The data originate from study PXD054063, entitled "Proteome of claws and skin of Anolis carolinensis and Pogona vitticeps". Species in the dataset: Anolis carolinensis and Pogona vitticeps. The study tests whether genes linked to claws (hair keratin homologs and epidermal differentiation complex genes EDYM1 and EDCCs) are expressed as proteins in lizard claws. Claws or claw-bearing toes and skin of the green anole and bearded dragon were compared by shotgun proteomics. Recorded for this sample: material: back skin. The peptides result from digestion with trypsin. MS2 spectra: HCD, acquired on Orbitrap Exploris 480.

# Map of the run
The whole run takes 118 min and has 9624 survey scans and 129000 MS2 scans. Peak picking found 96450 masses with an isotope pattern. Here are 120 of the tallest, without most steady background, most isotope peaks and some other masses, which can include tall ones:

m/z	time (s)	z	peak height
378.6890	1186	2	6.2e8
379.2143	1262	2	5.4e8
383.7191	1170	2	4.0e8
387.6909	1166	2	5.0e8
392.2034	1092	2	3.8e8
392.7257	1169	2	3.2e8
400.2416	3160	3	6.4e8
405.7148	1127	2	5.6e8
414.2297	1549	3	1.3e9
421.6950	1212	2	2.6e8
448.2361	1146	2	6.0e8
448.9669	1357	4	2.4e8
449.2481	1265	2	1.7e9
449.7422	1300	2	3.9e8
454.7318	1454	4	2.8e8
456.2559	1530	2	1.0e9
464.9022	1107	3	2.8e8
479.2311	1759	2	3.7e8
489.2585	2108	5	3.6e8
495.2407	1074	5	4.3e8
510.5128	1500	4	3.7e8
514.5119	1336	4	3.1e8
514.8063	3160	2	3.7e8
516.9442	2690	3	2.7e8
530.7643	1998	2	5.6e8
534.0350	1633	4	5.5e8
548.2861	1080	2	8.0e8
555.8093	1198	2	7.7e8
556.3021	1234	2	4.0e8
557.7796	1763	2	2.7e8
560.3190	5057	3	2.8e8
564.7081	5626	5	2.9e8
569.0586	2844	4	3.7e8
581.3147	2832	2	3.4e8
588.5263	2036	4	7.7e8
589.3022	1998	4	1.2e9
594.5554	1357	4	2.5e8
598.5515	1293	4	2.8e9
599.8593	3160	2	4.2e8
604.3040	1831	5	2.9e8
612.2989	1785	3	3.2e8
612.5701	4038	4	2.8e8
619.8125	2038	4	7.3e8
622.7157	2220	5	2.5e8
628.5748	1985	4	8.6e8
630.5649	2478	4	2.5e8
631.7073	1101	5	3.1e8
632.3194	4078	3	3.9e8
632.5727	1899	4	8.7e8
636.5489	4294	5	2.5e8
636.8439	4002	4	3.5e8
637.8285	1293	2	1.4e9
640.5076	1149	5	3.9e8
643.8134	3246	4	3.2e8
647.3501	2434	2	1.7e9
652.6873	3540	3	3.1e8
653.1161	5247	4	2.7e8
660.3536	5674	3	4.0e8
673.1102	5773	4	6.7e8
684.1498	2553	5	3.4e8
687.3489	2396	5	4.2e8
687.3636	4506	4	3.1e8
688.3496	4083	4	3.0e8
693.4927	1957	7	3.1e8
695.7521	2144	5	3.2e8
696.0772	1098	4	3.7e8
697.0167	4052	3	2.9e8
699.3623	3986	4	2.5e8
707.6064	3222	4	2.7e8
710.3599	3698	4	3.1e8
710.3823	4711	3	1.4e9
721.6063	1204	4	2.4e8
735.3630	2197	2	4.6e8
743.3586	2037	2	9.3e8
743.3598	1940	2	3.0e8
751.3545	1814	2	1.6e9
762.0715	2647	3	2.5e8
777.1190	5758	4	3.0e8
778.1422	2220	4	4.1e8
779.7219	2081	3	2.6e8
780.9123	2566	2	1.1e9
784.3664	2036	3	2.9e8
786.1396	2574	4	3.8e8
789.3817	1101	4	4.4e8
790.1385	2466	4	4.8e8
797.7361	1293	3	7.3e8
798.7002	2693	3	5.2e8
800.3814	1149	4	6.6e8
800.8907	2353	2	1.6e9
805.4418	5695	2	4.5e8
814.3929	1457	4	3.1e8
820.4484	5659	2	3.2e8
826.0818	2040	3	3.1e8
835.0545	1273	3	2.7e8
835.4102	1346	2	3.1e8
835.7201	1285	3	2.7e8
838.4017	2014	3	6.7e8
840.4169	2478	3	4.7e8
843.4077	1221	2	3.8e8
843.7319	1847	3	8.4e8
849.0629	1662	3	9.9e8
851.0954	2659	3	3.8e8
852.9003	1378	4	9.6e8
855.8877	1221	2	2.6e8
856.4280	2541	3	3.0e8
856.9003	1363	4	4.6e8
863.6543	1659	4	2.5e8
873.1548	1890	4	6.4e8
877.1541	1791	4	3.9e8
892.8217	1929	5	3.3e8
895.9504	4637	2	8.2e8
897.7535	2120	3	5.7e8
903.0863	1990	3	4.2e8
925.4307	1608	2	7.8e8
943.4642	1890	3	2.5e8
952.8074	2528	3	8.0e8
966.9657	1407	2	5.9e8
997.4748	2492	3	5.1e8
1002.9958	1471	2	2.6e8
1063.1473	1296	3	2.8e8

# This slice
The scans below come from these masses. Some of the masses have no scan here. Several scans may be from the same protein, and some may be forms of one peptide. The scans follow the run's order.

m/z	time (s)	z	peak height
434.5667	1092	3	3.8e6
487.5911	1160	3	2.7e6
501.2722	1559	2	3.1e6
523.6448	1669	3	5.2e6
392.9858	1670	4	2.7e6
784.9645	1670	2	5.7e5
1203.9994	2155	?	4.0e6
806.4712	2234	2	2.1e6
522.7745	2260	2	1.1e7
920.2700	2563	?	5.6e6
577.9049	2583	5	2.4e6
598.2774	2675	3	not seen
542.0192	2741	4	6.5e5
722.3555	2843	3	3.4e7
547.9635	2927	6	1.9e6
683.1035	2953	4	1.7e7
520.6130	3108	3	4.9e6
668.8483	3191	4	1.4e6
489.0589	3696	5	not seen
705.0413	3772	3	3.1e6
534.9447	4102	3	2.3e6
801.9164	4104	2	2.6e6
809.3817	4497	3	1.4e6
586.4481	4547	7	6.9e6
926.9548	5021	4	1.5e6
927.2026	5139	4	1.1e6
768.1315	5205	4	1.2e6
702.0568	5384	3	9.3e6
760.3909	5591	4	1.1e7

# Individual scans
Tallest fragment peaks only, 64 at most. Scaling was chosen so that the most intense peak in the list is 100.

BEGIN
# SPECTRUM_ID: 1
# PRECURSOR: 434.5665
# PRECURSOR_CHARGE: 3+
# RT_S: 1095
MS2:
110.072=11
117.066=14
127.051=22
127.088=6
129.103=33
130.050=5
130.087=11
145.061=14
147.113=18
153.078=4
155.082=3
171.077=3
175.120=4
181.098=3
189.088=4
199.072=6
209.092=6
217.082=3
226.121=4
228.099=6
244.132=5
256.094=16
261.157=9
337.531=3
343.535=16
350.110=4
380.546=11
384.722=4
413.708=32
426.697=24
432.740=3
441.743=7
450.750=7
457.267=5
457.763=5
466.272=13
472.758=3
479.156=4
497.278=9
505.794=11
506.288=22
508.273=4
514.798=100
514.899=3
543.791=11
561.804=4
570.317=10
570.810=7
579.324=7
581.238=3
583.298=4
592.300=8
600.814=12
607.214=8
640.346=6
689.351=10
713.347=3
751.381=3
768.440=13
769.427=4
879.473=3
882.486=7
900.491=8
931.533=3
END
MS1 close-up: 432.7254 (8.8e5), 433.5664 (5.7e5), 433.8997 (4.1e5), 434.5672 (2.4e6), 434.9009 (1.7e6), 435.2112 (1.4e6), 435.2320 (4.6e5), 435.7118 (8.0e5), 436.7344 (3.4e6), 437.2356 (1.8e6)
Peptide call: GSEPGSRIEKNK
Match confidence: high, 90%
Not ruled out: -
From: Serotransferrin (TF, A0A6J0T3Z2)
Explained peaks:
  117.066 a2
  127.051 b2-H2O
  127.088 PG-CO internal
  129.103 y1-H2O
  130.087 y1-NH3
  145.061 b2
  147.113 y1
  155.082 PG internal
  189.088 SE-CO internal
  199.072 SE-H2O internal
  217.082 SE internal
  244.132 y2-NH3
  256.094 b3-H2O
  261.157 y2
  343.535 y9^3
  457.267 y8-H2O^2
  457.763 y8-NH3^2
  466.272 y8^2
  505.794 y9-H2O^2
  506.288 y9-NH3^2
  514.798 y9^2
  570.317 y10-H2O^2
  570.810 y10-NH3^2
  579.324 y10^2
  640.346 PGSRIE internal
  931.533 y8

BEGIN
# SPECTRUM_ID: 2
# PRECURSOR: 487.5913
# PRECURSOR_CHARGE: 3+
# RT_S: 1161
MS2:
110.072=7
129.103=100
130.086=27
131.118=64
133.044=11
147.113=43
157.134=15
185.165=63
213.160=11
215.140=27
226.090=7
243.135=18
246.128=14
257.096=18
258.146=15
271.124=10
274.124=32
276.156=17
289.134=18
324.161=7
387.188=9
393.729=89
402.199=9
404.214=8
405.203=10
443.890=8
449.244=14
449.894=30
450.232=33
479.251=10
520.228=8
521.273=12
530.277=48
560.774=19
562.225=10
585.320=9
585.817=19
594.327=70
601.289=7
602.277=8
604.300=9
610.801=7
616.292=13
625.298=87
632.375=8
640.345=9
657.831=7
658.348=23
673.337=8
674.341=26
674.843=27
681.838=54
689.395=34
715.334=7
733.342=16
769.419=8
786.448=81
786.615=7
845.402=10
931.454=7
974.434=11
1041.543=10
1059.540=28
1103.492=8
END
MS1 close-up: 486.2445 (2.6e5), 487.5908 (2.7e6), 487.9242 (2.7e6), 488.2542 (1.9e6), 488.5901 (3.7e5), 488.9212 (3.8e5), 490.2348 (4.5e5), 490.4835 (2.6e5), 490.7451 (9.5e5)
Peptide call: LC[Carbamidomethyl]KGSEPGSRIEK
Match confidence: very high, 99%
Not ruled out: -
From: Serotransferrin (TF, A0A6J0T3Z2)
Explained peaks:
  129.103 y1-H2O
  130.086 y1-NH3
  133.044 immonium C(cam)
  147.113 y1
  215.140 IE-CO internal
  243.135 IE internal
  246.128 a2
  258.146 y2-H2O
  274.124 b2
  276.156 y2
  289.134 C[Carbamidomethyl]K internal
  393.729 y7^2
  402.199 KGSE internal
  449.244 y8-H2O^2
  449.894 y12^3
  450.232 y12^3 13C
  521.273 y10-H2O^2
  530.277 y10^2
  585.320 y11-H2O^2
  585.817 y11-NH3^2
  594.327 y11^2
  632.375 y5
  640.345 PGSRIE internal
  657.831 b12^2
  674.341 y12^2
  674.843 y12^2 13C
  689.395 y6
  769.419 y7-NH3
  786.448 y7
  1041.543 y10-H2O
  1059.540 y10

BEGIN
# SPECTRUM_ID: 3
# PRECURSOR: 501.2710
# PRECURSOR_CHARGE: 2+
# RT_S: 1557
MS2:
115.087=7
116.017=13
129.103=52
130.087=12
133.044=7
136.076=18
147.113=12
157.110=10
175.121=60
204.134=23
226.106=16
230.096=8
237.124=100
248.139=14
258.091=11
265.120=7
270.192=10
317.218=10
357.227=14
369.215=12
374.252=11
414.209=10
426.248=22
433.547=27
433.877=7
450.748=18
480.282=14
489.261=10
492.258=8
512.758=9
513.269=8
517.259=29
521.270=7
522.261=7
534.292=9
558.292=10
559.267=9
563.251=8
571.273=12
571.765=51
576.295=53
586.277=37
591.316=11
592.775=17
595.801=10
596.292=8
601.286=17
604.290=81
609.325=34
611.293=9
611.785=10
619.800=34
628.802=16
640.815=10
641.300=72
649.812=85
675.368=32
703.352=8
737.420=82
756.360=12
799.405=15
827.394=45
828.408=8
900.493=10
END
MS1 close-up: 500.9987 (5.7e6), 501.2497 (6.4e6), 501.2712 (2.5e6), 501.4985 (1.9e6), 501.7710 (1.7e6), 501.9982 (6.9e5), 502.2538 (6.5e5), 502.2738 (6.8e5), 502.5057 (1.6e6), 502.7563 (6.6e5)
Peptide call: TYKEYLGK
Match confidence: very high, 99%
Not ruled out: -
From: Serotransferrin (TF, A0A6J0T3Z2)
Explained peaks:
  129.103 y1-H2O
  130.087 y1-NH3
  136.076 immonium Y
  147.113 y1
  204.134 y2
  237.124 a2
  265.120 b2
  317.218 y3
  369.215 y6^2
  450.748 y7^2
  480.282 y4
  492.258 precursor-H2O^2
  522.261 b4
  534.292 KEYL internal
  591.316 y5-H2O
  609.325 y5
  737.420 y6
  900.493 y7

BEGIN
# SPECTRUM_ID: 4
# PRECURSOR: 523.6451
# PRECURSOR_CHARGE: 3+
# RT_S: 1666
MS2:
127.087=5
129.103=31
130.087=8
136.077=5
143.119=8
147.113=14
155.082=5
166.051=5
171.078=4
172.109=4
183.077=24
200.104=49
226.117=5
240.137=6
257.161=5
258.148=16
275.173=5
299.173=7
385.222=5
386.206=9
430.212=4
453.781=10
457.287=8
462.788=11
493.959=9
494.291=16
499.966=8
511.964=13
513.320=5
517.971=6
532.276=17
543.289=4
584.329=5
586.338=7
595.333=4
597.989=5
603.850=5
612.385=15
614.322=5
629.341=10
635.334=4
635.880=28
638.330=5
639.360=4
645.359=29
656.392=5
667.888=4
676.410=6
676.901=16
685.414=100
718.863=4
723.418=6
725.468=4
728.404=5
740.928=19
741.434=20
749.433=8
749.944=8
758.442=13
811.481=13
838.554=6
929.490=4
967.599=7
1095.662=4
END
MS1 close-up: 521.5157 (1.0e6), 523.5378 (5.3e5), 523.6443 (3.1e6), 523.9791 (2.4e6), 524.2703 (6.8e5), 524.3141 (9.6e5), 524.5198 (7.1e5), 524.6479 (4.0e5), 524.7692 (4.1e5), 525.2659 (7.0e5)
Peptide call: AQVVREKLLEQQK
Match confidence: very high, 99%
Not ruled out: -
From: Serotransferrin (TF, A0A6J0T3Z2)
Explained peaks:
  129.103 y1-H2O
  130.087 y1-NH3
  147.113 y1
  172.109 a2
  183.077 b2-NH3
  200.104 b2
  257.161 y2-H2O
  258.148 y2-NH3
  275.173 y2
  299.173 b3
  385.222 y3-H2O
  386.206 y3-NH3
  453.781 b8-H2O^2
  462.788 b8^2
  499.966 y12^3
  513.320 VREK internal
  517.971 precursor-NH3^3
  532.276 y4
  635.880 y10^2
  645.359 y5
  676.410 y11-H2O^2
  676.901 y11-NH3^2
  685.414 y11^2
  740.928 y12-NH3^2
  741.434 y12-NH3^2 13C
  758.442 y6
  811.481 b7

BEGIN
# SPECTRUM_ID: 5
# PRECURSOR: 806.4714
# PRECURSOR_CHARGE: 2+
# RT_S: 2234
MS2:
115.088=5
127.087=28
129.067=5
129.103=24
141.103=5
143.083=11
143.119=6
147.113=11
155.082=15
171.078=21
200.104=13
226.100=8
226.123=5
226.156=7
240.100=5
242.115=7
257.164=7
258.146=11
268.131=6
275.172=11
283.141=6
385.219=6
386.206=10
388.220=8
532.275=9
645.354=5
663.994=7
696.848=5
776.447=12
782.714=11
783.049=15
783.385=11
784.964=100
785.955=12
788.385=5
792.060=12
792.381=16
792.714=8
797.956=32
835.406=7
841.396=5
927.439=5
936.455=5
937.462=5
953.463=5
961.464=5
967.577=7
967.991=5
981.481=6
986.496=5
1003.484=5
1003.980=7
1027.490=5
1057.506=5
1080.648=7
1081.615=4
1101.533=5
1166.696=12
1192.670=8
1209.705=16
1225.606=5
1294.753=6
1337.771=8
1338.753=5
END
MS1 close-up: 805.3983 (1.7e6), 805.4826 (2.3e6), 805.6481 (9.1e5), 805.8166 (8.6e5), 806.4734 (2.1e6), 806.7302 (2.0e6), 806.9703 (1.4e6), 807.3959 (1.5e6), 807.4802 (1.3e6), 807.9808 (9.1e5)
Compared with scan 4, this peptide measures about 43.01 Da heavier. The peaks in common include scan 4's b2, y1, y2, y4 and y5.
Peptide call: AQVVREK[Carbamyl]LLEQQK
Match confidence: high, 85%
Not ruled out: something else [very low, 15%]
From: Serotransferrin (TF, A0A6J0T3Z2)
Explained peaks:
  129.103 y1-H2O
  147.113 y1
  200.104 b2
  257.164 y2-H2O
  258.146 y2-NH3
  275.172 y2
  385.219 y3-H2O
  386.206 y3-NH3
  532.275 y4
  645.354 y5
  797.956 precursor-NH3^2
  967.577 b8
  1080.648 b9
  1192.670 b10-NH3
  1209.705 b10
  1337.771 b11

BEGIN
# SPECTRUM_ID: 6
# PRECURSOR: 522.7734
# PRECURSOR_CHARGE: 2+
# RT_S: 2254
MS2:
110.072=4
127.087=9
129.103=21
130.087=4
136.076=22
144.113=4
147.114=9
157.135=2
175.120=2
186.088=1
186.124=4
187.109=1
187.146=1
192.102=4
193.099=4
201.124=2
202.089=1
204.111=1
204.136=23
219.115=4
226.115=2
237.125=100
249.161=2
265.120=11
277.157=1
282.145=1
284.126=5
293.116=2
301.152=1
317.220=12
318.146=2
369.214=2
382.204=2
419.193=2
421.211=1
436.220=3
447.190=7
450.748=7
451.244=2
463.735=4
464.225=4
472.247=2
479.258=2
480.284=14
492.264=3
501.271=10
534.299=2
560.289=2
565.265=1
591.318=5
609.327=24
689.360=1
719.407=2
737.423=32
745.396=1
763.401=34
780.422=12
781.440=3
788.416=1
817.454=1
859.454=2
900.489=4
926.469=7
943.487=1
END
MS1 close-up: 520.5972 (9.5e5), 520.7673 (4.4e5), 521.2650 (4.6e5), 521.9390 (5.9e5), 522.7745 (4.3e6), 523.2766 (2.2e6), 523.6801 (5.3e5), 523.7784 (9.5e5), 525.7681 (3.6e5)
Peptide call: TYK[Carbamyl]EYLGK
Match confidence: low, 50%
Not ruled out: [Carbamyl]-TYKEYLGK [low, 40%]
From: Serotransferrin (TF, A0A6J0T3Z2)
Explained peaks for the leading candidate:
  129.103 y1-H2O
  130.087 y1-NH3
  136.076 immonium Y
  147.114 y1
  186.124 y2-H2O
  187.109 y2-NH3
  204.136 y2
  237.125 a2
  249.161 YL-CO internal
  265.120 b2
  277.157 YL internal
  293.116 EY internal
  301.152 K[Carbamyl]E internal
  317.220 y3
  382.204 y6-NH3^2
  419.193 b3-NH3
  421.211 b6^2
  436.220 b3
  463.735 y7-NH3^2
  472.247 y7^2
  480.284 y4
  565.265 b4
  591.318 y5-H2O
  609.327 y5
  763.401 y6-NH3
  780.422 y6
  926.469 y7-NH3
  943.487 y7

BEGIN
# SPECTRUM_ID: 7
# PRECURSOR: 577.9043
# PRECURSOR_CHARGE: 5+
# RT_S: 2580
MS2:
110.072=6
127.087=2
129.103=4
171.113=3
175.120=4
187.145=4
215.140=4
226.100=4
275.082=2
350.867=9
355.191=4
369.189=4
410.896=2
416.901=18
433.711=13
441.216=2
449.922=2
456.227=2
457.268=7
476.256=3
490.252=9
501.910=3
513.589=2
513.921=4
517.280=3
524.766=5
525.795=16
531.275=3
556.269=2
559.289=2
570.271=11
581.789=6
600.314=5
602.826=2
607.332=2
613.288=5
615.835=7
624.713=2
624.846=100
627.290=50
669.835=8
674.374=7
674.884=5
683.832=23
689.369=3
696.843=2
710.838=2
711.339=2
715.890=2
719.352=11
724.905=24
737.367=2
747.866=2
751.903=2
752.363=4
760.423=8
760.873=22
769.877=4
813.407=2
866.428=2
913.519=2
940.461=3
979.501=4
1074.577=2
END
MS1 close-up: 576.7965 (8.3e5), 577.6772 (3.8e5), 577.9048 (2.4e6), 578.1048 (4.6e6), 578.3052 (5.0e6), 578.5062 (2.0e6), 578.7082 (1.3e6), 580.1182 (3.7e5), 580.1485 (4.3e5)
Peptide call: RSIQDHEIC[Carbamidomethyl]NLATVPTHGVVTRPER
Match confidence: very high, 99%
Not ruled out: -
From: Serotransferrin (TF, A0A6J0T3Z2)
Explained peaks:
  110.072 immonium H
  175.120 y1
  275.082 C[Carbamidomethyl]N internal
  350.867 y9^3
  369.189 b6^2
  416.901 y11^3
  433.711 b7^2
  449.922 y12^3
  456.227 b11^3
  457.268 y8^2
  490.252 b8^2
  513.589 b13^3
  513.921 b13^3 13C
  517.280 y9-NH3^2
  525.795 y9^2
  570.271 b9^2
  600.314 b5
  615.835 y11-H2O^2
  624.846 y11^2
  627.290 b10^2
  674.374 y12^2
  683.832 b11^2
  710.838 b12-NH3^2
  711.339 b12-NH3^2 13C
  715.890 y13-H2O^2
  719.352 b12^2
  724.905 y13^2
  737.367 b6
  751.903 y14-NH3^2
  760.423 y14^2
  760.873 b13-H2O^2
  769.877 b13^2
  913.519 y8
  979.501 b8

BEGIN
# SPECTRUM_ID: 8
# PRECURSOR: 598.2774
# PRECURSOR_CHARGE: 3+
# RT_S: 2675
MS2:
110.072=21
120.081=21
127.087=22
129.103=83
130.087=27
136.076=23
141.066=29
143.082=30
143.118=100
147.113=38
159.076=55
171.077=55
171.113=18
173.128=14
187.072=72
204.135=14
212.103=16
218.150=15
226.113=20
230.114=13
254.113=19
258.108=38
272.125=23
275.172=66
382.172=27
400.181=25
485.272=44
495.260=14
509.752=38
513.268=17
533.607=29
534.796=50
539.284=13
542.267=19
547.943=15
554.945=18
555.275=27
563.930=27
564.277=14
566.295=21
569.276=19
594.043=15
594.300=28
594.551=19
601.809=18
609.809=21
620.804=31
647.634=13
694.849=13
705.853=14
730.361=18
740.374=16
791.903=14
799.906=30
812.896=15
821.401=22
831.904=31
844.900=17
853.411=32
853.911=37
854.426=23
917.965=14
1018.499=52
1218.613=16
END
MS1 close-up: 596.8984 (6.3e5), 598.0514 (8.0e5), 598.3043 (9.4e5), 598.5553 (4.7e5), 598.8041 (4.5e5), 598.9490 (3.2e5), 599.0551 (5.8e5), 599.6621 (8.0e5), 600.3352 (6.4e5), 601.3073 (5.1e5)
Peptide call: GEADAMSLDGGHIYTAGK
Match confidence: very high, 99%
Not ruled out: -
From: Serotransferrin (TF, A0A6J0T3Z2)
Explained peaks:
  110.072 immonium H
  129.103 y1-H2O
  130.087 y1-NH3
  136.076 immonium Y
  147.113 y1
  159.076 a2
  187.072 b2
  204.135 y2
  230.114 a3
  258.108 b3
  275.172 y3
  509.752 y10^2
  539.284 y5
  566.295 y11^2
  609.809 y12^2
  1018.499 y10
  1218.613 y12

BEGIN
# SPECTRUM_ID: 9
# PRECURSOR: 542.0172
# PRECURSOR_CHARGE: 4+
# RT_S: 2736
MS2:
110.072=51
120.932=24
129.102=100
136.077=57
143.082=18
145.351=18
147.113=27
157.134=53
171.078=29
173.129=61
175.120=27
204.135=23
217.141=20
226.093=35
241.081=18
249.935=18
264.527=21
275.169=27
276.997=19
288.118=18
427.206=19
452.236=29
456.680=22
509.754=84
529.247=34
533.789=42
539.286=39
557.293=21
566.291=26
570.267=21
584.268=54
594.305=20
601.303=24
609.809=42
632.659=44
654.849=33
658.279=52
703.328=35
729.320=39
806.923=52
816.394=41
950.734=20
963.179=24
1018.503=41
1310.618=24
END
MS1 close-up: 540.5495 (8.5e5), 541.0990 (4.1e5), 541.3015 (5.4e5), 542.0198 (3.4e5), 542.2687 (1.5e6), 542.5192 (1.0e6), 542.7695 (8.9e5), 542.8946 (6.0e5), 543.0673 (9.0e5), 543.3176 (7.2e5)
Compared with scan 8, the neutral mass is about 372.23 Da heavier. The peaks in common include that scan's y1, y2, y3, y5, y10, y10^2, y11^2 and y12^2.
Peptide call: IMKGEADAMSLDGGHIYTAGK
Match confidence: high, 90%
Not ruled out: -
From: Serotransferrin (TF, A0A6J0T3Z2)
Explained peaks:
  110.072 immonium H
  129.102 y1-H2O
  136.077 immonium Y
  147.113 y1
  204.135 y2
  217.141 a2
  275.169 y3
  452.236 y9^2
  509.754 y10^2
  539.286 y5
  557.293 y11-H2O^2
  566.291 y11^2
  601.303 y12-NH3^2
  609.809 y12^2
  816.394 b8
  1018.503 y10

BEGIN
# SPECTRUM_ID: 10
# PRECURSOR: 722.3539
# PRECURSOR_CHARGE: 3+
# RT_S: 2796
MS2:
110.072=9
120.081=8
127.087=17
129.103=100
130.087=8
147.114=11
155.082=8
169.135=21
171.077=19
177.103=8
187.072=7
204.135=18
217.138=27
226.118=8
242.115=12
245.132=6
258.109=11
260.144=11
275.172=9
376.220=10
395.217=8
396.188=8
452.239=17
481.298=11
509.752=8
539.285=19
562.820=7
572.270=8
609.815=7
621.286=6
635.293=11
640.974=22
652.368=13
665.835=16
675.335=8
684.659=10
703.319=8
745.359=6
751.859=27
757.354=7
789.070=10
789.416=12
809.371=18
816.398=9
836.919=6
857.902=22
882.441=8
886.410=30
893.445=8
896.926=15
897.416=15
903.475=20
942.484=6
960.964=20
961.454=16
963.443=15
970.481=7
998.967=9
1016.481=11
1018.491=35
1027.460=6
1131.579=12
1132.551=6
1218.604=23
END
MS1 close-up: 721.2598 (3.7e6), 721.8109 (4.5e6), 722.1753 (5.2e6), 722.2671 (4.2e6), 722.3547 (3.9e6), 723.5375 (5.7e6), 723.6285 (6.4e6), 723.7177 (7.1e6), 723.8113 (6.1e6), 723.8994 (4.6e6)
The same neutral mass as scan 9, at another charge. Shared peaks include scan 9's y1, y2, y3, y5, y9^2, y10, y10^2 and y12^2.
Peptide call: IMKGEADAMSLDGGHIYTAGK
Match confidence: very high, 99%
Not ruled out: -
From: Serotransferrin (TF, A0A6J0T3Z2)
Explained peaks:
  110.072 immonium H
  129.103 y1-H2O
  130.087 y1-NH3
  147.114 y1
  187.072 GE internal
  204.135 y2
  217.138 a2
  245.132 b2
  258.109 GEA internal
  260.144 MK internal
  275.172 y3
  376.220 y4
  395.217 y7^2
  452.239 y9^2
  509.752 y10^2
  539.285 y5
  609.815 y12^2
  640.974 y19^3
  652.368 y6
  675.335 y13^2
  684.659 y20^3
  745.359 b7
  757.354 b15^2
  789.416 y7
  816.398 b8
  886.410 b17-H2O^2
  896.926 y18^2
  903.475 y9
  960.964 y19^2
  1018.491 y10
  1131.579 y11
  1218.604 y12

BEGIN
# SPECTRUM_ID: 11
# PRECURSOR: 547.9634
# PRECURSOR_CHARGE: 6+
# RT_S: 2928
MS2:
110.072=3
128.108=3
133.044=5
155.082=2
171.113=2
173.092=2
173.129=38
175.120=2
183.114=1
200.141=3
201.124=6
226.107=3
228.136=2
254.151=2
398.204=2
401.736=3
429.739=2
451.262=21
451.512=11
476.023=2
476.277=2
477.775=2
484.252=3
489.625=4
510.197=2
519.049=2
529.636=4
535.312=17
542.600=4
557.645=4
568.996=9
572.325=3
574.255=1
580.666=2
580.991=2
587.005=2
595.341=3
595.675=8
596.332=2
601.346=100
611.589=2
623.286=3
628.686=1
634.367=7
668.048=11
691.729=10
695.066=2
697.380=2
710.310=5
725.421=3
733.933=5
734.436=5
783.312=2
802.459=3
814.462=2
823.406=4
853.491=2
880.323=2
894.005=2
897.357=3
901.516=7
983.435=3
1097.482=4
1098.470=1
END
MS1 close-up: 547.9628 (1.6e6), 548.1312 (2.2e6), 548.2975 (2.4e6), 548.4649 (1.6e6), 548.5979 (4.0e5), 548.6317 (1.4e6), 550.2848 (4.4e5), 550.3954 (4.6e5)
Peptide call: SIQDHEIC[Carbamidomethyl]NLATVPTHGVVTRPERAQVVR
Match confidence: very high, 99%
Not ruled out: -
From: Serotransferrin (TF, A0A6J0T3Z2)
Explained peaks:
  110.072 immonium H
  133.044 immonium C(cam)
  155.082 AT-H2O internal
  173.092 AT internal
  173.129 a2
  175.120 y1
  183.114 b2-H2O
  200.141 NL-CO internal
  201.124 b2
  228.136 NL internal
  477.775 y8^2
  484.252 TRPE internal
  489.625 y13^3
  510.197 QDHE internal
  535.312 y14^3
  568.996 y15^3
  601.346 y16^3
  634.367 y17^3
  668.048 y18^3
  691.729 y19^3
  710.310 b6
  725.421 y13-NH3^2
  733.933 y13^2
  734.436 y13^2 13C
  802.459 y14^2
  823.406 b7
  901.516 y16^2
  983.435 b8
  1097.482 b9

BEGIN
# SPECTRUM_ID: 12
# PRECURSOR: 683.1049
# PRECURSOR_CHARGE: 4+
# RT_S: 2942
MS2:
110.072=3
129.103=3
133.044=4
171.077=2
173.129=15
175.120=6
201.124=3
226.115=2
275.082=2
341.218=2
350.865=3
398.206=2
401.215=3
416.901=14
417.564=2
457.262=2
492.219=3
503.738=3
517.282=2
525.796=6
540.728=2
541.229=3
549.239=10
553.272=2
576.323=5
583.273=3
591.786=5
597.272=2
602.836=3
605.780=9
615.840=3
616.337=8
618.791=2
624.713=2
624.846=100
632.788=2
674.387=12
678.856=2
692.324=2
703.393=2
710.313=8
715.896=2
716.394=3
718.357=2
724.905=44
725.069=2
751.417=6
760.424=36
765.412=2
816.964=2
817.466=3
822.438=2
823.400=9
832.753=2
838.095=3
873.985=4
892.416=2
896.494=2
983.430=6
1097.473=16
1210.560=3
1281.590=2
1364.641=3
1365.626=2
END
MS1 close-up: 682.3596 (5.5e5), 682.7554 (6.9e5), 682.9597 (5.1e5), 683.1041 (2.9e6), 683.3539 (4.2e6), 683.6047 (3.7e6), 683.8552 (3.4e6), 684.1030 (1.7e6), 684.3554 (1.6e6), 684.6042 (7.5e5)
Compared with scan 7, this peptide measures about 156.09 Da lighter. Shared peaks include scan 7's y8^2, y9^2, y9^3, y11^2, y11^3, y12^2, y13^2 and y14^2. Moved by the same mass, divided by the ion's charge: that scan's b8 to 823.400 (b7 here), b9^2 to 492.219 (b8^2 here), b10^2 to 549.239 (b9^2 here), b11^2 to 605.780 (b10^2 here).
Peptide call: SIQDHEIC[Carbamidomethyl]NLATVPTHGVVTRPER
Match confidence: very high, 99%
Not ruled out: -
From: Serotransferrin (TF, A0A6J0T3Z2)
Explained peaks:
  110.072 immonium H
  133.044 immonium C(cam)
  173.129 a2
  175.120 y1
  201.124 b2
  275.082 C[Carbamidomethyl]N internal
  350.865 y9^3
  401.215 y3
  416.901 y11^3
  457.262 y8^2
  492.219 b8^2
  517.282 y9-NH3^2
  525.796 y9^2
  540.728 b9-NH3^2
  541.229 b9-NH3^2 13C
  549.239 b9^2
  576.323 y10^2
  597.272 b10-NH3^2
  605.780 b10^2
  615.840 y11-H2O^2
  616.337 y11-NH3^2
  624.846 y11^2
  632.788 b11-NH3^2
  674.387 y12^2
  678.856 precursor-NH3^4
  710.313 b6
  715.896 y13-H2O^2
  716.394 y13-NH3^2
  724.905 y13^2
  751.417 y14-H2O^2
  760.424 y14^2
  816.964 y15^2
  817.466 y15^2 13C
  823.400 b7
  873.985 y16^2
  896.494 y8-NH3
  983.430 b8
  1097.473 b9
  1210.560 b10
  1281.590 b11
  1364.641 b12-H2O
  1365.626 b12-NH3

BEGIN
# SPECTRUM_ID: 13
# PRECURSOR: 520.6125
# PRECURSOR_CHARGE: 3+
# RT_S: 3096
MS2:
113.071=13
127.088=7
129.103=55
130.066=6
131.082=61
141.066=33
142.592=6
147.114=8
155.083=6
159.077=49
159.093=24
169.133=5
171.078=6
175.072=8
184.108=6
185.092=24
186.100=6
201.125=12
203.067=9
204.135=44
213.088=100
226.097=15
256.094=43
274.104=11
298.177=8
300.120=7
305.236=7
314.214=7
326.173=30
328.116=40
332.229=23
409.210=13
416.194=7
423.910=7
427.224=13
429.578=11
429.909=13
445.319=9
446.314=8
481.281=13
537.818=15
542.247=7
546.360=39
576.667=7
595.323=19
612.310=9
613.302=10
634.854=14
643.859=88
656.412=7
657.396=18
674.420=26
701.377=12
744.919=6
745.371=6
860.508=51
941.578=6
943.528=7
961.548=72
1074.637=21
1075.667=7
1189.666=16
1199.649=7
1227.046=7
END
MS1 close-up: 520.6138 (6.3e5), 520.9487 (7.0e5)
Peptide call: ASDPDITWQTLKGK
Match confidence: very high, 99%
Not ruled out: -
From: Serotransferrin (TF, A0A6J0T3Z2)
Explained peaks:
  129.103 y1-H2O
  131.082 a2
  141.066 b2-H2O
  147.114 y1
  159.077 b2
  159.093 immonium W
  175.072 SD-CO internal
  185.092 DP-CO internal
  203.067 SD internal
  204.135 y2
  213.088 DP internal
  256.094 b3-H2O
  274.104 b3
  300.120 SDP internal
  326.173 PDI internal
  328.116 DPD internal
  332.229 y3
  416.194 TWQ internal
  427.224 PDIT internal
  429.578 y11^3
  429.909 y11^3 13C
  445.319 y4
  481.281 y8^2
  537.818 y9^2
  546.360 y5
  595.323 y10^2
  613.302 PDITW internal
  634.854 y11-H2O^2
  643.859 y11^2
  656.412 y6-H2O
  657.396 y6-NH3
  674.420 y6
  701.377 y12^2
  860.508 y7
  943.528 y8-H2O
  961.548 y8
  1074.637 y9
  1189.666 y10

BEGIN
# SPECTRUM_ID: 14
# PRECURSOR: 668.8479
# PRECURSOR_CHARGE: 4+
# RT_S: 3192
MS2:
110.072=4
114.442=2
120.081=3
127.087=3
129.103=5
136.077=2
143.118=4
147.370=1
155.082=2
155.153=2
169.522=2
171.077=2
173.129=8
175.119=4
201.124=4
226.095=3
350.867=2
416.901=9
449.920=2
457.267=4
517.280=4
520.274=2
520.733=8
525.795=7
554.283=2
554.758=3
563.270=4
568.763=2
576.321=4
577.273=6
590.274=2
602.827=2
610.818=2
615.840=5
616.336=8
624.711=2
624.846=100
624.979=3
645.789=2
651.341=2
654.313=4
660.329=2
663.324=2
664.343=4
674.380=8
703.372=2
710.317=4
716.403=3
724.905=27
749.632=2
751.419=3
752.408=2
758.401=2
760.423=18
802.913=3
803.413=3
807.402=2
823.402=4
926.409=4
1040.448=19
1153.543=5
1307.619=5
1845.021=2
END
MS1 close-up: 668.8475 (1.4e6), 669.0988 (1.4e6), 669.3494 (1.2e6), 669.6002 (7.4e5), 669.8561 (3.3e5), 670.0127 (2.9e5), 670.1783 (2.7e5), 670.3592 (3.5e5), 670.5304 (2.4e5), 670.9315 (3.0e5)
Against scan 12, the neutral mass is about 57.03 Da lighter. The peaks in common include scan 12's y9^2, y9^3, y10^2, y11^2, y11^3, y12^2, y13^2 and y14^2. Moved by the same mass, divided by the ion's charge: that scan's b8 to 926.409, b9 to 1040.448, b9^2 to 520.733, b10 to 1153.543, b10^2 to 577.273.
Peptide call: SIQDHEICNLATVPTHGVVTRPER
Match confidence: very high, 99%
Not ruled out: -
From: Serotransferrin (TF, A0A6J0T3Z2)
Explained peaks:
  110.072 immonium H
  173.129 a2
  175.119 y1
  201.124 b2
  350.867 y9^3
  416.901 y11^3
  449.920 y12^3
  457.267 y8^2
  517.280 y9-NH3^2
  520.733 b9^2
  525.795 y9^2
  563.270 b5-H2O
  568.763 b10-NH3^2
  576.321 y10^2
  577.273 b10^2
  615.840 y11-H2O^2
  616.336 y11-NH3^2
  624.846 y11^2
  654.313 b12-H2O^2
  663.324 b12^2
  664.343 precursor-H2O^4
  674.380 y12^2
  710.317 b6
  716.403 y13-NH3^2
  724.905 y13^2
  751.419 y14-H2O^2
  760.423 y14^2
  823.402 b7
  926.409 b8
  1040.448 b9
  1153.543 b10
  1307.619 b12-H2O

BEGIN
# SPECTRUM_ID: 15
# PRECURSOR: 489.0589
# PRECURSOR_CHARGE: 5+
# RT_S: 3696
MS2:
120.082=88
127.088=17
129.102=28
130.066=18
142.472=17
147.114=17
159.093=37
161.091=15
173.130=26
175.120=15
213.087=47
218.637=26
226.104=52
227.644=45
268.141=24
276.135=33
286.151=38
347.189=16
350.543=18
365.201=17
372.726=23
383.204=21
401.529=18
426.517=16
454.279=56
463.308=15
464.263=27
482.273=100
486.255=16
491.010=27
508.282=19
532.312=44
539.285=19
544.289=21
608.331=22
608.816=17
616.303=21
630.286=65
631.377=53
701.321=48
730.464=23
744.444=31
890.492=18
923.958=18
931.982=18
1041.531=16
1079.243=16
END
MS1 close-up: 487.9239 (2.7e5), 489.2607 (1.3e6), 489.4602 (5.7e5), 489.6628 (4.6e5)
Peptide call: ERPVPDTSDRIVWC[Carbamidomethyl]VVGKAEK
Match confidence: high, 90%
Not ruled out: -
From: Serotransferrin (TF, A0A6J0T3Z2)
Explained peaks:
  129.102 y1-H2O
  130.066 y2-NH3^2
  147.114 y1
  159.093 immonium W
  268.141 b2-H2O
  286.151 b2
  347.189 y3
  383.204 b3
  454.279 a4
  464.263 b4-H2O
  482.273 b4
  532.312 y5
  631.377 y6
  890.492 y8
  931.982 y16^2

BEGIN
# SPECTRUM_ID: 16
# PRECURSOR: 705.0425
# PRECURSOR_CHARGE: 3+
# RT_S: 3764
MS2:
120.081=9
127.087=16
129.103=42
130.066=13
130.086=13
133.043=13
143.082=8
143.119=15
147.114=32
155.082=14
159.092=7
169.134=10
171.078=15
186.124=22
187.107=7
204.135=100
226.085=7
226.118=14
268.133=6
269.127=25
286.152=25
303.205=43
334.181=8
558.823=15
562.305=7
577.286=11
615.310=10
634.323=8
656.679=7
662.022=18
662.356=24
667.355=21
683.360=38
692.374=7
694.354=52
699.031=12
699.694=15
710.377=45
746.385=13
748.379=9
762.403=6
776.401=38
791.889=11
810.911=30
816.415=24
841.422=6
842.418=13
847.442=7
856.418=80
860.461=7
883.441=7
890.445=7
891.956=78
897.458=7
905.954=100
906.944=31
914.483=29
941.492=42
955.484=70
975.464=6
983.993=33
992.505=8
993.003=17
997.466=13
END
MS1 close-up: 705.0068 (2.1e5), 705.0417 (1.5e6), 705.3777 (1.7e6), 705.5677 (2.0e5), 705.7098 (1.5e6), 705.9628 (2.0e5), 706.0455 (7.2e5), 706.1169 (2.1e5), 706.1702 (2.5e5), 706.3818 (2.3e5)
Peptide call: ERPVPDTSDRIVWC[Carbamidomethyl]VVGK
Match confidence: high, 90%
Not ruled out: -
From: Serotransferrin (TF, A0A6J0T3Z2)
Explained peaks:
  129.103 y1-H2O
  130.086 y1-NH3
  133.043 immonium C(cam)
  147.114 y1
  159.092 immonium W
  186.124 y2-H2O
  187.107 y2-NH3
  204.135 y2
  269.127 b2-NH3
  286.152 b2
  303.205 y3
  558.823 y9^2
  562.305 y5
  577.286 b10^2
  662.022 y17^3
  662.356 y17^3 13C
  683.360 b12^2
  694.354 b6
  699.031 precursor-H2O^3
  710.377 y12^2
  748.379 y6
  776.401 b13^2
  816.415 y14^2
  847.442 y7
  856.418 b14^2
  905.954 b15^2
  914.483 y16^2
  955.484 b16^2
  983.993 b17^2
  997.466 b9

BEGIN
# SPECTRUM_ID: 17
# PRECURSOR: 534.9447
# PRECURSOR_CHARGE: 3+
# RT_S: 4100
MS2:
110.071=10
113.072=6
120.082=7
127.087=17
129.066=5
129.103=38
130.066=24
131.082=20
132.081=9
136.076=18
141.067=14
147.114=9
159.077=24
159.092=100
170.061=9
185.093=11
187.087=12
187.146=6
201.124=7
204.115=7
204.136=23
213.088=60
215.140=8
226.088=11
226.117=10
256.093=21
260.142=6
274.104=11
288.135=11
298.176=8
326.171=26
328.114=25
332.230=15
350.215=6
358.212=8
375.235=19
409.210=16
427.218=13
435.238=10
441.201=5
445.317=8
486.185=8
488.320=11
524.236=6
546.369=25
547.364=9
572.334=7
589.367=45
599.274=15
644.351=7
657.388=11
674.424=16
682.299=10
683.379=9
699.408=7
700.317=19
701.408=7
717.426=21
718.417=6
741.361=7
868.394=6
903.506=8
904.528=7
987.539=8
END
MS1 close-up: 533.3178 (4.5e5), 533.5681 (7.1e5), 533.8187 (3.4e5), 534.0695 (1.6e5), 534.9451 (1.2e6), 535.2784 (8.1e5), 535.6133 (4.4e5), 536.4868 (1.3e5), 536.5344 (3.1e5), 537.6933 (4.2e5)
Against scan 13, the neutral mass is about 43.00 Da heavier. The peaks in common include that scan's b2, b3, y1 and y2. Moved by the same mass: that scan's y3 to 375.235, y4 to 488.320, y5 to 589.367, y6 to 717.426, y7 to 903.506.
Peptide call: ASDPDITWQTLK[Carbamyl]GK
Match confidence: high, 90%
Not ruled out: -
From: Serotransferrin (TF, A0A6J0T3Z2)
Explained peaks:
  129.103 y1-H2O
  131.082 a2
  141.067 b2-H2O
  147.114 y1
  159.077 b2
  159.092 immonium W
  185.093 DP-CO internal
  187.146 IT-CO internal
  204.136 y2
  213.088 DP internal
  215.140 IT internal
  256.093 b3-H2O
  260.142 TW-CO internal
  274.104 b3
  288.135 TW internal
  326.171 PDI internal
  328.114 DPD internal
  350.215 y6-H2O^2
  358.212 y3-NH3
  375.235 y3
  427.218 PDIT internal
  441.201 DPDI internal
  486.185 b5
  488.320 y4
  589.367 y5
  599.274 b6
  682.299 b7-H2O
  700.317 b7
  717.426 y6
  741.361 PDITWQ internal
  868.394 b8-H2O
  903.506 y7
  987.539 y8-NH3

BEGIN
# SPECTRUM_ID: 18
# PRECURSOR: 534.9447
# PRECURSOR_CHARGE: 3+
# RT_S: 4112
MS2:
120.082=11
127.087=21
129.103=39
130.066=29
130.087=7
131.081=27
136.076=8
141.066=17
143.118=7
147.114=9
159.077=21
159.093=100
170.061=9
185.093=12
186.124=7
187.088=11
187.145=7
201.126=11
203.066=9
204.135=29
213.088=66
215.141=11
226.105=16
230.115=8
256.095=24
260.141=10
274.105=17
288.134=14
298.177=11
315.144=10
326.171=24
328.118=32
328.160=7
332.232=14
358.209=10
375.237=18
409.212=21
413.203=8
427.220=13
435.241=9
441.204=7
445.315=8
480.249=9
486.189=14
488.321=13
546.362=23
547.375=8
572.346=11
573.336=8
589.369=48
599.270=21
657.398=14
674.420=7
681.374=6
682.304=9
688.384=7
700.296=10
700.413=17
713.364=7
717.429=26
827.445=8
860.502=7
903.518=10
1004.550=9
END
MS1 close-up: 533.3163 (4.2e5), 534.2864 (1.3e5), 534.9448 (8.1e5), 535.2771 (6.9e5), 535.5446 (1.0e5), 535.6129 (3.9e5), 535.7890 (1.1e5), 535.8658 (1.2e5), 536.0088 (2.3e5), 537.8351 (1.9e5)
Same precursor as scan 17 and at about the same time. Recurring here: scan 17's b6, y1, y2, y3, y4, y5, y6 and y7.
Peptide call: ASDPDITWQTLK[Carbamyl]GK
Match confidence: high, 90%
Not ruled out: -
From: Serotransferrin (TF, A0A6J0T3Z2)
Explained peaks:
  129.103 y1-H2O
  130.087 y1-NH3
  131.081 a2
  141.066 b2-H2O
  147.114 y1
  159.077 b2
  159.093 immonium W
  185.093 DP-CO internal
  186.124 y2-H2O
  187.145 IT-CO internal
  203.066 SD internal
  204.135 y2
  213.088 DP internal
  215.141 IT internal
  230.115 QT internal
  256.095 b3-H2O
  260.141 TW-CO internal
  274.105 b3
  288.134 TW internal
  315.144 WQ internal
  326.171 PDI internal
  328.118 DPD internal
  358.209 y3-NH3
  375.237 y3
  427.220 PDIT internal
  441.204 DPDI internal
  486.189 b5
  488.321 y4
  572.346 y5-NH3
  589.369 y5
  599.270 b6
  682.304 b7-H2O
  717.429 y6
  903.518 y7
  1004.550 y8

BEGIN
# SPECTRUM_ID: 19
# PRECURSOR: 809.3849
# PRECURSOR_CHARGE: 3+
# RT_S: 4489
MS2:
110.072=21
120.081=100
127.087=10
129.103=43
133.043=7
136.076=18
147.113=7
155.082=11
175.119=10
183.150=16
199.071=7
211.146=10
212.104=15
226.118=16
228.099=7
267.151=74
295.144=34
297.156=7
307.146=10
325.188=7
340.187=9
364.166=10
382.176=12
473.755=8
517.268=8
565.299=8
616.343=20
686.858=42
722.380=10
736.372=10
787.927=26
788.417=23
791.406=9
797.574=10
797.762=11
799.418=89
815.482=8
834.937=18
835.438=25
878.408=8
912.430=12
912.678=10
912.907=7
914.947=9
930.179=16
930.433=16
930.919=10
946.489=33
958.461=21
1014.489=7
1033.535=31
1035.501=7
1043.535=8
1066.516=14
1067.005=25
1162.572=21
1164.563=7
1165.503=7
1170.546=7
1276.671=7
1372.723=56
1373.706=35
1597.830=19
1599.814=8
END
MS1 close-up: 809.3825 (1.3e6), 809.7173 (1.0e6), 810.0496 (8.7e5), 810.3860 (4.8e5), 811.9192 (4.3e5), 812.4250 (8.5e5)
Peptide call: FFSESC[Carbamidomethyl]APGAPIESPLC[Carbamidomethyl]RLC[Carbamidomethyl]K
Match confidence: very high, 99%
Not ruled out: -
From: Serotransferrin (TF, A0A6J0T3Z2)
Explained peaks:
  120.081 immonium F
  127.087 PG-CO internal
  129.103 y1-H2O
  133.043 immonium C(cam)
  147.113 y1
  155.082 PG internal
  183.150 PI-CO internal
  211.146 PI internal
  226.118 APG internal
  267.151 a2
  295.144 b2
  297.156 APGA internal
  307.146 y2
  340.187 PIE internal
  364.166 b3-H2O
  382.176 b3
  473.755 y7^2
  517.268 y8^2
  565.299 PGAPIE internal
  686.858 y11^2
  722.380 y12^2
  736.372 y5
  799.418 y14^2
  834.937 y15^2
  835.438 y15^2 13C
  914.947 y16^2
  946.489 y7
  958.461 y17^2
  1014.489 y18-NH3^2
  1033.535 y8
  1066.516 y19^2
  1162.572 y9
  1372.723 y11
  1597.830 y14

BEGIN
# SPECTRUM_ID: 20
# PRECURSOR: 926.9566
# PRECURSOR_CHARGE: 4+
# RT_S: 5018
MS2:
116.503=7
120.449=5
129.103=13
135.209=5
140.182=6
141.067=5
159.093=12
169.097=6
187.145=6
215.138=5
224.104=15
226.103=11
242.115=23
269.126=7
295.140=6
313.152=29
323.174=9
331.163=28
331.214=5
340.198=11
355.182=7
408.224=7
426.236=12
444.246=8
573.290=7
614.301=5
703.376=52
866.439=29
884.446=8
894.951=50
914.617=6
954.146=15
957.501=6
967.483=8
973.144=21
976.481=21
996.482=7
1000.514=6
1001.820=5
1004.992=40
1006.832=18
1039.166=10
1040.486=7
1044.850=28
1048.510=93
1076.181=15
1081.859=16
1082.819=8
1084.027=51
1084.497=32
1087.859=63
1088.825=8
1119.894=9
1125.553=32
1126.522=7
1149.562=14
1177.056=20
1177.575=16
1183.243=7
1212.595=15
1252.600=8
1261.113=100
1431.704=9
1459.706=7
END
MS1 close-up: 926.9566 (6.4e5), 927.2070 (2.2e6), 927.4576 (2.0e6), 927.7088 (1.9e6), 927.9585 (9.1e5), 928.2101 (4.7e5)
Peptide call: GTTAIENTGPNKPAWASGYGPNDFQLLC[Carbamidomethyl]LNGERR
Match confidence: very high, 99%
Not ruled out: -
From: Serotransferrin (TF, A0A6J0T3Z2)
Explained peaks:
  141.067 b2-H2O
  159.093 immonium W
  169.097 PA internal
  242.115 b3-H2O
  269.126 GPN internal
  313.152 b4-H2O
  331.163 b4
  340.198 PNK internal
  355.182 PAW internal
  426.236 b5-H2O
  444.246 b5
  573.290 b6
  614.301 y5-NH3
  703.376 y11^2
  866.439 y14^2
  894.951 y15^2
  954.146 y25^3
  967.483 y16-H2O^2
  973.144 y26^3
  976.481 y16^2
  996.482 y17-NH3^2
  1000.514 y8-NH3
  1004.992 y17^2
  1006.832 y27^3
  1044.850 y28^3
  1048.510 y18^2
  1084.027 y19^2
  1087.859 y29^3
  1125.553 y30^3
  1177.575 b33^3
  1212.595 y21^2
  1252.600 y22-NH3^2
  1261.113 y22^2

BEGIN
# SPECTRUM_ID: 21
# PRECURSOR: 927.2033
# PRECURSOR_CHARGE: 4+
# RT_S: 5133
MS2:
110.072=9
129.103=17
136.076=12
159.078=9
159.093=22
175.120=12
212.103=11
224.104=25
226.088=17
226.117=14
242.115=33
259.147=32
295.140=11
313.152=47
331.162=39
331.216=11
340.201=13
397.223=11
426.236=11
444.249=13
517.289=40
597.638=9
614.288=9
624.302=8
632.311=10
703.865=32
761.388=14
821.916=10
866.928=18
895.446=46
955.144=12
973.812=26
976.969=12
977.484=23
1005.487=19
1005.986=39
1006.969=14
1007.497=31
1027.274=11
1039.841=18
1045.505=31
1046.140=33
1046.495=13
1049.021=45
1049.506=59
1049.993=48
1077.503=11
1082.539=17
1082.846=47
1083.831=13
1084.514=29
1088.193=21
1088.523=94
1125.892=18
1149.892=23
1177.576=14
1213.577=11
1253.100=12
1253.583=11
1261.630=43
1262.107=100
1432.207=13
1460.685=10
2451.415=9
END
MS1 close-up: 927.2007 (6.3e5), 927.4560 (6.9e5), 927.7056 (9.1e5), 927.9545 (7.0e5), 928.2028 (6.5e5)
Compared with scan 20, the neutral mass is about 0.99 Da heavier. The peaks in common include that scan's b4 and b5. Shifted by that mass, divided by the ion's charge: that scan's y11^2 to 703.865, y14^2 to 866.928, y15^2 to 895.446, y16^2 to 976.969, y17^2 to 1005.487.
Peptide call: GTTAIENTGPNKPAWASGYGPNDFQLLC[Carbamidomethyl]LN[Deamidated]GERR
Match confidence: high, 90%
Not ruled out: -
From: Serotransferrin (TF, A0A6J0T3Z2)
Explained peaks:
  136.076 immonium Y
  159.078 b2
  159.093 immonium W
  175.120 y1
  242.115 b3-H2O
  259.147 y4^2
  313.152 b4-H2O
  331.162 b4
  331.216 y2
  340.201 PNK internal
  397.223 GPNK internal
  426.236 b5-H2O
  444.249 b5
  517.289 y4
  632.311 y5
  703.865 y11^2
  761.388 y12^2
  866.928 y14^2
  895.446 y15^2
  976.969 y16^2
  1005.487 y17^2
  1005.986 y17^2 13C
  1049.021 y18^2
  1084.514 y19^2
  1088.193 y29^3
  1125.892 y30^3
  1177.576 y20^2
  1253.100 y22-NH3^2
  1261.630 y22^2

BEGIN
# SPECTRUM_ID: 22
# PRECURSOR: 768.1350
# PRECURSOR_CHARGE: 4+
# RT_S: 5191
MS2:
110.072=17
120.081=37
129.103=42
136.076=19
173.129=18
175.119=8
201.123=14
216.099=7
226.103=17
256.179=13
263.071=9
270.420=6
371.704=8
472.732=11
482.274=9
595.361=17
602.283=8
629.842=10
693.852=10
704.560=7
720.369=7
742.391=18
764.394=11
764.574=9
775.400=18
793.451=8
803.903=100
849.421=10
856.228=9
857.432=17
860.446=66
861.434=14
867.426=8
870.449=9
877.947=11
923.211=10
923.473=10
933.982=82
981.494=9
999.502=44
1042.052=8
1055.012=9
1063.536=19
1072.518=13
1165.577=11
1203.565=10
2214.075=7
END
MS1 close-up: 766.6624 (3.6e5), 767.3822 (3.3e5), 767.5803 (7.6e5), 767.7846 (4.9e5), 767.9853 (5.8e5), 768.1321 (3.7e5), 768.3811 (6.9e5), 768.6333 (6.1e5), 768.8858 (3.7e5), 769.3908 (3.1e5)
Peptide call: RVPELM[Oxidation]DSQMFLGYQYYTATQSLRR
Match confidence: very high, 99%
Not ruled out: -
From: Serotransferrin (TF, A0A6J0T3Z2)
Explained peaks:
  120.081 immonium F
  136.076 immonium Y
  173.129 SL-CO internal
  175.119 y1
  201.123 SL internal
  216.099 SQ internal
  256.179 b2
  263.071 M[Oxidation]D internal
  371.704 b6^2
  472.732 b8^2
  482.274 b4
  595.361 b5
  602.283 b10^2
  629.842 y10^2
  693.852 y11^2
  742.391 b6
  775.400 y12^2
  803.903 y13^2
  857.432 b7
  860.446 y14^2
  933.982 y15^2
  999.502 y16^2
  1055.012 y17-NH3^2
  1063.536 y17^2
  1072.518 b9
  1203.565 b10

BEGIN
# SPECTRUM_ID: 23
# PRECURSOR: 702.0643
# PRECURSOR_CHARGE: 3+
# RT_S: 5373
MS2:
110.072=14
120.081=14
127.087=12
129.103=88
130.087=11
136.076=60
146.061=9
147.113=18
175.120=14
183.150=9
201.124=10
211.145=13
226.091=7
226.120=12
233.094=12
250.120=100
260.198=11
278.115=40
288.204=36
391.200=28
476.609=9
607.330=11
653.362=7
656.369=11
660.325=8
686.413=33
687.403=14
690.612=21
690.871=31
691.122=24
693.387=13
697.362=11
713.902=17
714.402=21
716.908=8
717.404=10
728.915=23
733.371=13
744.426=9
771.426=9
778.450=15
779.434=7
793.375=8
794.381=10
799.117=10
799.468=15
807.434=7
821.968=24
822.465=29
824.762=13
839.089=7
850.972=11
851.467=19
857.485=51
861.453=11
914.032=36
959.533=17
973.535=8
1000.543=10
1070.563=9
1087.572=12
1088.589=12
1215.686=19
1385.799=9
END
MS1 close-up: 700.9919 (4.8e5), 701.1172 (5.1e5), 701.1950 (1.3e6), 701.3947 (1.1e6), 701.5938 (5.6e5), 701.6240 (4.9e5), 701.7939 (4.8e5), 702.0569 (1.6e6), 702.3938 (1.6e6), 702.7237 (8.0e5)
Peptide call: NYLASVAGLKQC[Carbamidomethyl]LPSELLK
Match confidence: high, 90%
Not ruled out: -
From: Serotransferrin (TF, A0A6J0T3Z2)
Explained peaks:
  129.103 y1-H2O
  130.087 y1-NH3
  136.076 immonium Y
  147.113 y1
  183.150 LP-CO internal
  211.145 LP internal
  250.120 a2
  260.198 y2
  278.115 b2
  391.200 b3
  656.369 y11-NH3^2
  686.413 y6
  728.915 y13^2
  778.450 y14^2
  821.968 y15^2
  822.465 y15^2 13C
  857.485 y16^2
  914.032 y17^2
  959.533 y8
  1000.543 b10-NH3
  1070.563 y9-NH3
  1215.686 y10
  1385.799 y12

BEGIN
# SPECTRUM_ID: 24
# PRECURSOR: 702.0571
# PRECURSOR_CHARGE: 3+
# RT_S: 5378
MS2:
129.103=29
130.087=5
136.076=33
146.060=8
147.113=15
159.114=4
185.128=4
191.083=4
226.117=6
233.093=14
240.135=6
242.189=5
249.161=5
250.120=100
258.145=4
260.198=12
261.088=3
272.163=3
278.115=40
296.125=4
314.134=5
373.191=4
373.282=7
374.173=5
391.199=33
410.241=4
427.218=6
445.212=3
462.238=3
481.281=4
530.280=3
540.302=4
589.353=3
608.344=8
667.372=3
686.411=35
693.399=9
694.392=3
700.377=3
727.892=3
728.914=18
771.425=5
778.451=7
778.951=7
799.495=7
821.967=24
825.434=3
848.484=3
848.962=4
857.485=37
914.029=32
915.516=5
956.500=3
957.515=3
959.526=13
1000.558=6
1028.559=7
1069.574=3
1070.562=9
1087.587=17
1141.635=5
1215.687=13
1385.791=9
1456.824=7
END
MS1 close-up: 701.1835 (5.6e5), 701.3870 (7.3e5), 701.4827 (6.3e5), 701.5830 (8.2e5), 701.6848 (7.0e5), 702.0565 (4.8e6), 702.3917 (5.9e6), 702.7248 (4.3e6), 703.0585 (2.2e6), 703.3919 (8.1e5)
Same precursor as scan 23 and at about the same time. Shared peaks include scan 23's y8, y10, y12, y13^2, y14^2, y15^2, y16^2 and y17^2.
Peptide call: NYLASVAGLKQC[Carbamidomethyl]LPSELLK
Match confidence: very high, 99%
Not ruled out: -
From: Serotransferrin (TF, A0A6J0T3Z2)
Explained peaks:
  129.103 y1-H2O
  130.087 y1-NH3
  136.076 immonium Y
  147.113 y1
  185.128 LA internal
  240.135 ASV-H2O internal
  242.189 y2-H2O
  250.120 a2
  258.145 ASV internal
  260.198 y2
  261.088 b2-NH3
  272.163 LAS internal
  278.115 b2
  296.125 PSE-H2O internal
  314.134 PSE internal
  373.191 b3-H2O
  373.282 y3
  374.173 b3-NH3
  391.199 b3
  427.218 LPSE internal
  445.212 b4-NH3
  462.238 b4
  530.280 LKQC[Carbamidomethyl] internal
  540.302 PSELL internal
  589.353 y5
  608.344 y10^2
  686.411 y6
  693.399 y12^2
  728.914 y13^2
  778.451 y14^2
  778.951 y14^2 13C
  799.495 y7
  821.967 y15^2
  848.484 y16-H2O^2
  857.485 y16^2
  914.029 y17^2
  959.526 y8
  1000.558 b10-NH3
  1069.574 y9-H2O
  1070.562 y9-NH3
  1087.587 y9
  1215.687 y10
  1385.791 y12
  1456.824 y13

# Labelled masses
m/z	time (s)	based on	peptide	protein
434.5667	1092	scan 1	GSEPGSRIEKNK	Serotransferrin (A0A6J0T3Z2)
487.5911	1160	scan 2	LC[Carbamidomethyl]KGSEPGSRIEK	Serotransferrin (A0A6J0T3Z2)
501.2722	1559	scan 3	TYKEYLGK	Serotransferrin (A0A6J0T3Z2)
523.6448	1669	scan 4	AQVVREKLLEQQK	Serotransferrin (A0A6J0T3Z2)
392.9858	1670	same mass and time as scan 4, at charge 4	AQVVREKLLEQQK	Serotransferrin (A0A6J0T3Z2)
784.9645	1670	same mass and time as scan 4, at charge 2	AQVVREKLLEQQK	Serotransferrin (A0A6J0T3Z2)
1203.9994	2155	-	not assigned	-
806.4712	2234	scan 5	AQVVREK[Carbamyl]LLEQQK	Serotransferrin (A0A6J0T3Z2)
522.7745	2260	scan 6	TYK[Carbamyl]EYLGK (site uncertain)	Serotransferrin (A0A6J0T3Z2)
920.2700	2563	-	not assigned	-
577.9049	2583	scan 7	RSIQDHEIC[Carbamidomethyl]NLATVPTHGVVTRPER	Serotransferrin (A0A6J0T3Z2)
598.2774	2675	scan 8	GEADAMSLDGGHIYTAGK	Serotransferrin (A0A6J0T3Z2)
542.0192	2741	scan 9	IMKGEADAMSLDGGHIYTAGK	Serotransferrin (A0A6J0T3Z2)
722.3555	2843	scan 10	IMKGEADAMSLDGGHIYTAGK	Serotransferrin (A0A6J0T3Z2)
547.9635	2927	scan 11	SIQDHEIC[Carbamidomethyl]NLATVPTHGVVTRPERAQVVR	Serotransferrin (A0A6J0T3Z2)
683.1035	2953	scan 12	SIQDHEIC[Carbamidomethyl]NLATVPTHGVVTRPER	Serotransferrin (A0A6J0T3Z2)
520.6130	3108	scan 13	ASDPDITWQTLKGK	Serotransferrin (A0A6J0T3Z2)
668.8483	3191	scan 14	SIQDHEICNLATVPTHGVVTRPER	Serotransferrin (A0A6J0T3Z2)
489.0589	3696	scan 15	ERPVPDTSDRIVWC[Carbamidomethyl]VVGKAEK	Serotransferrin (A0A6J0T3Z2)
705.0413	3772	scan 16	ERPVPDTSDRIVWC[Carbamidomethyl]VVGK	Serotransferrin (A0A6J0T3Z2)
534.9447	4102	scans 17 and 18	ASDPDITWQTLK[Carbamyl]GK	Serotransferrin (A0A6J0T3Z2)
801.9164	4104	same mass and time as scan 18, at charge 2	ASDPDITWQTLK[Carbamyl]GK	Serotransferrin (A0A6J0T3Z2)
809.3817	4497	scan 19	FFSESC[Carbamidomethyl]APGAPIESPLC[Carbamidomethyl]RLC[Carbamidomethyl]K	Serotransferrin (A0A6J0T3Z2)
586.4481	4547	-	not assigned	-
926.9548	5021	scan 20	GTTAIENTGPNKPAWASGYGPNDFQLLC[Carbamidomethyl]LNGERR	Serotransferrin (A0A6J0T3Z2)
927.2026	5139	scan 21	GTTAIENTGPNKPAWASGYGPNDFQLLC[Carbamidomethyl]LN[Deamidated]GERR	Serotransferrin (A0A6J0T3Z2)
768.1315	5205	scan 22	RVPELM[Oxidation]DSQMFLGYQYYTATQSLRR	Serotransferrin (A0A6J0T3Z2)
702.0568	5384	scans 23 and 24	NYLASVAGLKQC[Carbamidomethyl]LPSELLK	Serotransferrin (A0A6J0T3Z2)
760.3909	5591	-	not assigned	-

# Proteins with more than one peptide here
- Scans 1, 2, 3, 4, 5, 6, 7, 8, 9, 10, 11, 12, 13, 14, 15, 16, 17, 18, 19, 20, 21, 22, 23 and 24: 16 peptides of Serotransferrin (TF, A0A6J0T3Z2). These scans cover residues 318-363, 393-413, 451-464, 497-529, 559-629 and 668-694 of its 702 residues.